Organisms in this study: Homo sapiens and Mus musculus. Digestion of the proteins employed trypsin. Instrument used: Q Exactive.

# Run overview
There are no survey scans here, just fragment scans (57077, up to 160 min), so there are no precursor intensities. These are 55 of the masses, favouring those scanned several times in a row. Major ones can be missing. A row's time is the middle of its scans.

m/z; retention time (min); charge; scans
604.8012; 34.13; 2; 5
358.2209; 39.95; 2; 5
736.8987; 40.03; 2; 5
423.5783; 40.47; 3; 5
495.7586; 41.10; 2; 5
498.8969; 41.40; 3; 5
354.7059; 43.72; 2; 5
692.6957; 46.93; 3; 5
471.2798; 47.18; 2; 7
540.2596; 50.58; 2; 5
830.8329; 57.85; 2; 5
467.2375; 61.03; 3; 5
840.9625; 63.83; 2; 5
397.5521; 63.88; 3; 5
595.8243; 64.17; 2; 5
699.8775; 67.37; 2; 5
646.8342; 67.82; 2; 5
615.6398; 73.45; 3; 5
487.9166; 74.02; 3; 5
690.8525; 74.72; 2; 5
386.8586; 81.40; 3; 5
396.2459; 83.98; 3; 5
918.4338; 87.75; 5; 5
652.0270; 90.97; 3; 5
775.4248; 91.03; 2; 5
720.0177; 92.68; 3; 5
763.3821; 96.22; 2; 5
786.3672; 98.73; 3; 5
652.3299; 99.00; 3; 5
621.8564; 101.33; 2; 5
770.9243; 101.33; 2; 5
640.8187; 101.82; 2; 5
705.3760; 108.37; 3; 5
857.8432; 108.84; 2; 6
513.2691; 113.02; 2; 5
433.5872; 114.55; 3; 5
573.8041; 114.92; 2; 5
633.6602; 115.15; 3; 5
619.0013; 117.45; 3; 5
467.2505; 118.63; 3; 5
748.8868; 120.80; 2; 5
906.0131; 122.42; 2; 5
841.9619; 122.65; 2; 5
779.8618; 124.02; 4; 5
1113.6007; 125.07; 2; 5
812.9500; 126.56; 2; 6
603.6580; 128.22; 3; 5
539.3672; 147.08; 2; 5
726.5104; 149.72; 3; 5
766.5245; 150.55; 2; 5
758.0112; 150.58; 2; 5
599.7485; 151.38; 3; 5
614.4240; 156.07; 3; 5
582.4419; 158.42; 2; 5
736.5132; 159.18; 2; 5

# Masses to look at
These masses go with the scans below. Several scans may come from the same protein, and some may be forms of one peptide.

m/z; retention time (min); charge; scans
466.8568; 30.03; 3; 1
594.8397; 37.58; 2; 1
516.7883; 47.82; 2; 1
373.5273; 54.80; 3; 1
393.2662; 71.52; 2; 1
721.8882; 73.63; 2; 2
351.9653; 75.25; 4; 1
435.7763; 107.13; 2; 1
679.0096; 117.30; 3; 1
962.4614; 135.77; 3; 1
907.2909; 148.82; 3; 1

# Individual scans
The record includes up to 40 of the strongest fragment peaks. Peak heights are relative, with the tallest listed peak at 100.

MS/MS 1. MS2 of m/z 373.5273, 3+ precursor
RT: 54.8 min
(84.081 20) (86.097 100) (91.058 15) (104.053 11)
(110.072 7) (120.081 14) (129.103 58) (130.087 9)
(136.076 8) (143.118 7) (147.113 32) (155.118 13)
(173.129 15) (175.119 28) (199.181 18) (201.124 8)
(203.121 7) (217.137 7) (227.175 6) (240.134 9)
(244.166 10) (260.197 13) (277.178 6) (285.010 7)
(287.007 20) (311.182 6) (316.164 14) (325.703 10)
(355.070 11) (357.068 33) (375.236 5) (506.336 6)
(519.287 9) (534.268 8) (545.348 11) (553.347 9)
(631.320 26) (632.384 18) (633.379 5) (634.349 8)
Peptide call: VMEKPPFDR, 0.90
Protein: Rho GTPase-activating protein 18 (ARHGAP18, Q8N392)
Assigned peaks: y1 (175.119), y5 (631.320), Imm-K-17 (84.081), Imm-F (120.081), y5^2 (316.164), Imm-M (104.053), y4 (534.268), a2 (203.121)

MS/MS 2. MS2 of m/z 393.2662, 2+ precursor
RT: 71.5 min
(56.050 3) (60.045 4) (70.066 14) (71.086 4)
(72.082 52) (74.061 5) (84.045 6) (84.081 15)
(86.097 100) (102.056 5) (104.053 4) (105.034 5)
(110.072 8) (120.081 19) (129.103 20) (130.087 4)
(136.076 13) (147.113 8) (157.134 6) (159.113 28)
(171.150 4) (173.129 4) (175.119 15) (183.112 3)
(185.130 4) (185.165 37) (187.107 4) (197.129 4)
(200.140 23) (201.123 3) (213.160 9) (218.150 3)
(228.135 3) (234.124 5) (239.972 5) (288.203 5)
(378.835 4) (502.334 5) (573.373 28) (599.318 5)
Peptide call: VIATLLR, 0.95
Protein: Lipopolysaccharide-responsive and beige-like anchor protein (LRBA, P50851) (or a close relative)
Assigned peaks: Imm-L/I (86.097), Imm-V (72.082), a2 (185.165), y5 (573.373), y1 (175.119), b2 (213.160), internal IA-28 (157.134), y2 (288.203), Imm-T (74.061), y4 (502.334), internal IA (185.130)

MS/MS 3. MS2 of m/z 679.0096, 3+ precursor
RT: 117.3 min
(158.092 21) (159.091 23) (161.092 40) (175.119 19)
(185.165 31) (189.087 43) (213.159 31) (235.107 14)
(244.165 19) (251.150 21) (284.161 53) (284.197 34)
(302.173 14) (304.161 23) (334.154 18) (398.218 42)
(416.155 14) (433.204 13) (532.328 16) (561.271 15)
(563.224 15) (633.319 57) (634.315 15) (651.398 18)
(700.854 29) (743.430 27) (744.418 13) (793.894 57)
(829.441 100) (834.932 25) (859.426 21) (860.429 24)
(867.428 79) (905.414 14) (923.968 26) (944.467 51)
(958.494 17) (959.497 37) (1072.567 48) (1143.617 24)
Peptide call: TSIFWNDVKDPVSIEER, 0.99
Protein: Eukaryotic translation initiation factor 3 subunit B (EIF3B, P55884)
Assigned peaks: y7 (829.441), y14^2 (867.428), y13^2 (793.894), y5 (633.319), b3-18 (284.161), y8 (944.467), y9 (1072.567), b2 (189.087), a2 (161.092), y12^2 (700.854), y15^2 (923.968), Imm-W (159.091), y2 (304.161), y1-17 (158.092), y1 (175.119), internal FW (334.154), internal FWND (563.224), b3 (302.173), internal WND (416.155), y3 (433.204)

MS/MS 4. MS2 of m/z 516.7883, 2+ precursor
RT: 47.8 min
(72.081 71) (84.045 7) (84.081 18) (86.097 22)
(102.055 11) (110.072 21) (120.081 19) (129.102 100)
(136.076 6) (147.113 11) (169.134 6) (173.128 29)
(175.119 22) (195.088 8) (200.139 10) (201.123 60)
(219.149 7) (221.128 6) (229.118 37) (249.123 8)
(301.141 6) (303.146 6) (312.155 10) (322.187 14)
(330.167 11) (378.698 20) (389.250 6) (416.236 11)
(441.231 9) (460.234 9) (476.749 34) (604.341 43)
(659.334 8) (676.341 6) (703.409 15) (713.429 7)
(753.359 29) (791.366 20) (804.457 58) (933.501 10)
Peptide call: VETVSQTLR, 0.99
Protein: Rho GTPase-activating protein 18 (ARHGAP18, Q8N392)
Assigned peaks: Imm-V (72.081), a2 (201.123), y7 (804.457), y5 (604.341), b2 (229.118), Imm-L/I (86.097), y1 (175.119), y6 (703.409), Imm-E (102.055), b3 (330.167), b3-18 (312.155), y8 (933.501), Imm-E-18 (84.045), y3 (389.250)

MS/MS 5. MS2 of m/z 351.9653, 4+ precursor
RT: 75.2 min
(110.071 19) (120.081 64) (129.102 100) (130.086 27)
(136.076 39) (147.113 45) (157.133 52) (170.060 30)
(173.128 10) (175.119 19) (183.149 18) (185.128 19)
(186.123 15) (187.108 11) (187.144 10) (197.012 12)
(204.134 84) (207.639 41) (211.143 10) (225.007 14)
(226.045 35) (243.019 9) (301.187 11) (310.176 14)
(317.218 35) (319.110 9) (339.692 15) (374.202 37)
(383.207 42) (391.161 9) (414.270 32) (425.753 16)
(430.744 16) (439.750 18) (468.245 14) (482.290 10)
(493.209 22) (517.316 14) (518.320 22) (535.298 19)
Peptide call: ALKPMHSLIPLGK, 0.99
Protein: Lipopolysaccharide-responsive and beige-like anchor protein (LRBA, P50851)
Assigned peaks: y1-18 (129.102), y2 (204.134), a2 (157.133), y1 (147.113), b7^2 (383.207), y4^2 (207.639), b7-18^2 (374.202), y3 (317.218), y4 (414.270), y1-17 (130.086), Imm-H (110.071), b2 (185.128), internal IP-28 (183.149), b8^2 (439.750), b8-18^2 (430.744), b6^2 (339.692), y2-18 (186.123), y2-17 (187.108), internal IP (211.143)

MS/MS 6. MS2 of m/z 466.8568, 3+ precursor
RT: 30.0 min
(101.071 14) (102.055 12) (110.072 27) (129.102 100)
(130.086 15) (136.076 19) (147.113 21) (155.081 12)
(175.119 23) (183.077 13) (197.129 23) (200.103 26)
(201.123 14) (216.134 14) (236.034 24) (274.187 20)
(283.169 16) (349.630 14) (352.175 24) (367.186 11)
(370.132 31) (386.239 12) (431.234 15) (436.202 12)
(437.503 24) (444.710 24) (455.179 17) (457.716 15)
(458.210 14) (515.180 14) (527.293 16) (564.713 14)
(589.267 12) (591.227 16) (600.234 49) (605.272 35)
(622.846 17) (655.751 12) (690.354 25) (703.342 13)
Peptide call: AQAVSEDAGGNEGR plus a calcium ion in place of two protons (+37.947 Da), site not determined, 0.40; or other, 0.60
Protein: Eukaryotic translation initiation factor 3 subunit B (EIF3B, P55884), if the peptide is right
Assigned peaks: y12^2 (600.234), b2 (200.103), y1 (175.119), y12-18^2 (591.227), y11^2 (564.713), Imm-Q (101.071), y10^2 (515.180), b2-17 (183.077), y13-17^2 (655.751), y6 (589.267), Imm-E (102.055)

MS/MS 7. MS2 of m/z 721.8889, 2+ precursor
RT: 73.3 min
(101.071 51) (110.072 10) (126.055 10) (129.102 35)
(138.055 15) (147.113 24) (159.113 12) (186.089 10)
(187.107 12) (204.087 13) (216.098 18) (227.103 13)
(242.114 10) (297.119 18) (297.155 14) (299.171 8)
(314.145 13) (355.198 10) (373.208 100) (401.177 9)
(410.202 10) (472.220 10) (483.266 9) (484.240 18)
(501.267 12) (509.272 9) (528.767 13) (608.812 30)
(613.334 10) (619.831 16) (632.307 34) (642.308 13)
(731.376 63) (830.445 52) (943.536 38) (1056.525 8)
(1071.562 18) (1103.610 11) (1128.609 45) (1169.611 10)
Peptide call: VSQGQLVVMQPEK, 0.99
Protein: Protein disulfide-isomerase A4 (PDIA4, P13667)
Assigned peaks: y3 (373.208), y6 (731.376), y7 (830.445), Imm-Q (101.071), y10 (1128.609), y8 (943.536), y1-18 (129.102), y5 (632.307), y1 (147.113), internal SQ (216.098), y4-17 (484.240), y11-18^2 (619.831), b3-18 (297.155), internal PE (227.103), internal QGQ (314.145), b2 (187.107), y4 (501.267), a2 (159.113), internal QG (186.089), y3-18 (355.198), b6 (613.334), internal SQGQ (401.177), internal GQL (299.171)

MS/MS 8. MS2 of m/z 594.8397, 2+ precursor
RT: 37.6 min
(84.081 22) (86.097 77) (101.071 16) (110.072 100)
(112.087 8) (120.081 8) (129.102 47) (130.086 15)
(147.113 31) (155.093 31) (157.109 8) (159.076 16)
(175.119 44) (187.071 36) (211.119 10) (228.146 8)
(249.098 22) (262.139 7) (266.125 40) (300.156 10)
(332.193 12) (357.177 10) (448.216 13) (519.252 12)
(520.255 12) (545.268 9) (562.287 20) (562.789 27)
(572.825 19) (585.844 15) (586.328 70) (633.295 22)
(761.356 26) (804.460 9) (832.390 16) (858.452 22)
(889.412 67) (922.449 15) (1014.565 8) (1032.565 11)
Peptide call: RVETVSQTLR, 0.90
Protein: Rho GTPase-activating protein 18 (ARHGAP18, Q8N392)
Assigned peaks: Imm-L/I (86.097), parent-17^2 (586.328), y1 (175.119), Imm-Q (101.071), parent-18^2 (585.844), y9 (1032.565), y7 (804.460), y1-18 (157.109), b9 (1014.565), Imm-R-17 (112.087)
Apparently also in the isolation window: DALGAQNASGER (2+), giving b2 (187.071), b3 (300.156), b4 (357.177), y4 (448.216), y5 (519.252), y6 (633.295), y7 (761.356), y8 (832.390), y9 (889.412)

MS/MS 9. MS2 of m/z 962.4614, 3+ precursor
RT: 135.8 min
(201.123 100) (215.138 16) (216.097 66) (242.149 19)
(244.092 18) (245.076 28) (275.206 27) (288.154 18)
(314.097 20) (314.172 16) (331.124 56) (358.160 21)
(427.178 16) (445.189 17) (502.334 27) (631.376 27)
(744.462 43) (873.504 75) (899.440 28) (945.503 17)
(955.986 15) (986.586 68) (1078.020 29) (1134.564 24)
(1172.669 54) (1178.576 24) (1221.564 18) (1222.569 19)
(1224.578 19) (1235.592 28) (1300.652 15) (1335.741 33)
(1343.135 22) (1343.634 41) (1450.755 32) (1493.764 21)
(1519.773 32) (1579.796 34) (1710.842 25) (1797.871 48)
Peptide call: SISQDSLDELSMEDYWIELENIKK, 0.99
Protein: Rho GTPase-activating protein 18 (ARHGAP18, Q8N392)
Assigned peaks: b2 (201.123), y7 (873.504), y8 (986.586), internal SQ (216.097), internal SQD (331.124), y9 (1172.669), y14 (1797.871), y6 (744.462), y22^2 13C (1343.634), y12 (1579.796), y10 (1335.741), y11 (1450.755), y17^2 (1078.020), internal DE (245.076), y20^2 (1235.592), y14^2 (899.440), y4 (502.334), y5 (631.376), y2 (275.206), y13 (1710.842), y18^2 (1134.564), y22^2 (1343.135), internal LDE (358.160), b3 (288.154), internal QD (244.092), y15^2 (955.986)

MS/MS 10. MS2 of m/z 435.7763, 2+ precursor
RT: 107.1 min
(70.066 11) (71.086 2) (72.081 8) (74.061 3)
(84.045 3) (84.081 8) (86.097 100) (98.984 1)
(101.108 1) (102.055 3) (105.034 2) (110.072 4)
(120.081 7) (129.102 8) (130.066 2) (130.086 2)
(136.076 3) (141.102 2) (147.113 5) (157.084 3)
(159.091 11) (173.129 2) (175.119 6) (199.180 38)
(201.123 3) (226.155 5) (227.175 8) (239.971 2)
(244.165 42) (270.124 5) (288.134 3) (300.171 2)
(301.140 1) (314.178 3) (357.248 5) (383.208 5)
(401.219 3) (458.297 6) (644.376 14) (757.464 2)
Peptide call: LLWTIPK, 0.75; or ILWTIPK, 0.25
Leucine and isoleucine cannot be told apart here.
Protein: Rho GTPase-activating protein 18 (ARHGAP18, Q8N392)
Assigned peaks, assuming the first: Imm-L/I (86.097), y2 (244.165), a2 (199.180), y5 (644.376), Imm-W (159.091), Imm-P (70.066), b2 (227.175), y1-18 (129.102), Imm-K-17 (84.081), y4 (458.297), internal LWT-18 (383.208), y2-18 (226.155), internal WT-18 (270.124), y1 (147.113), y3 (357.248), internal WT (288.134), y5-17^2 (314.178), Imm-T (74.061), internal LWT (401.219), y6 (757.464), y1-17 (130.086), internal LW (300.171), Imm-K (101.108)

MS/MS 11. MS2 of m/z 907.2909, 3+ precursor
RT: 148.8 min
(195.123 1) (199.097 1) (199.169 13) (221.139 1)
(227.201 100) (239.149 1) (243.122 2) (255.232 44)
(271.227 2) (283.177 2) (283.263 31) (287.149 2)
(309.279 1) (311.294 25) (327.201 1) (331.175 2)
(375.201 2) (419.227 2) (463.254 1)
Peptide call: no reliable match

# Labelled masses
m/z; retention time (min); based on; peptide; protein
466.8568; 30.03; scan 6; AQAVSEDAGGNEGR + a calcium ion in place of two protons (+37.947 Da) (site open) (only a guess); EIF3B, if the peptide is right
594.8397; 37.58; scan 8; RVETVSQTLR; ARHGAP18
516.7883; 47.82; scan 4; VETVSQTLR; ARHGAP18
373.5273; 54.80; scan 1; VMEKPPFDR; ARHGAP18
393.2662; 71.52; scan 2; VIATLLR; LRBA (or a close relative)
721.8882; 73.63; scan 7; VSQGQLVVMQPEK; PDIA4
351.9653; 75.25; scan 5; ALKPMHSLIPLGK; LRBA
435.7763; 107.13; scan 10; LLWTIPK (I or L uncertain); ARHGAP18
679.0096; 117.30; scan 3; TSIFWNDVKDPVSIEER; EIF3B
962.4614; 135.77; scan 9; SISQDSLDELSMEDYWIELENIKK; ARHGAP18
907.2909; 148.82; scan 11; unlabelled; -

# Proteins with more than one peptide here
- Scans 1, 4, 8, 9 and 10: 5 peptides of Rho GTPase-activating protein 18 (ARHGAP18, Q8N392). These scans cover residues 55-87, 151-160 and 521-527 of its 663 residues.
- Scans 2 and 5: 2 peptides of Lipopolysaccharide-responsive and beige-like anchor protein (LRBA, P50851). These scans cover residues 821-827 and 1471-1483 of its 2863 residues. 1 of the peptides could also come from a close relative.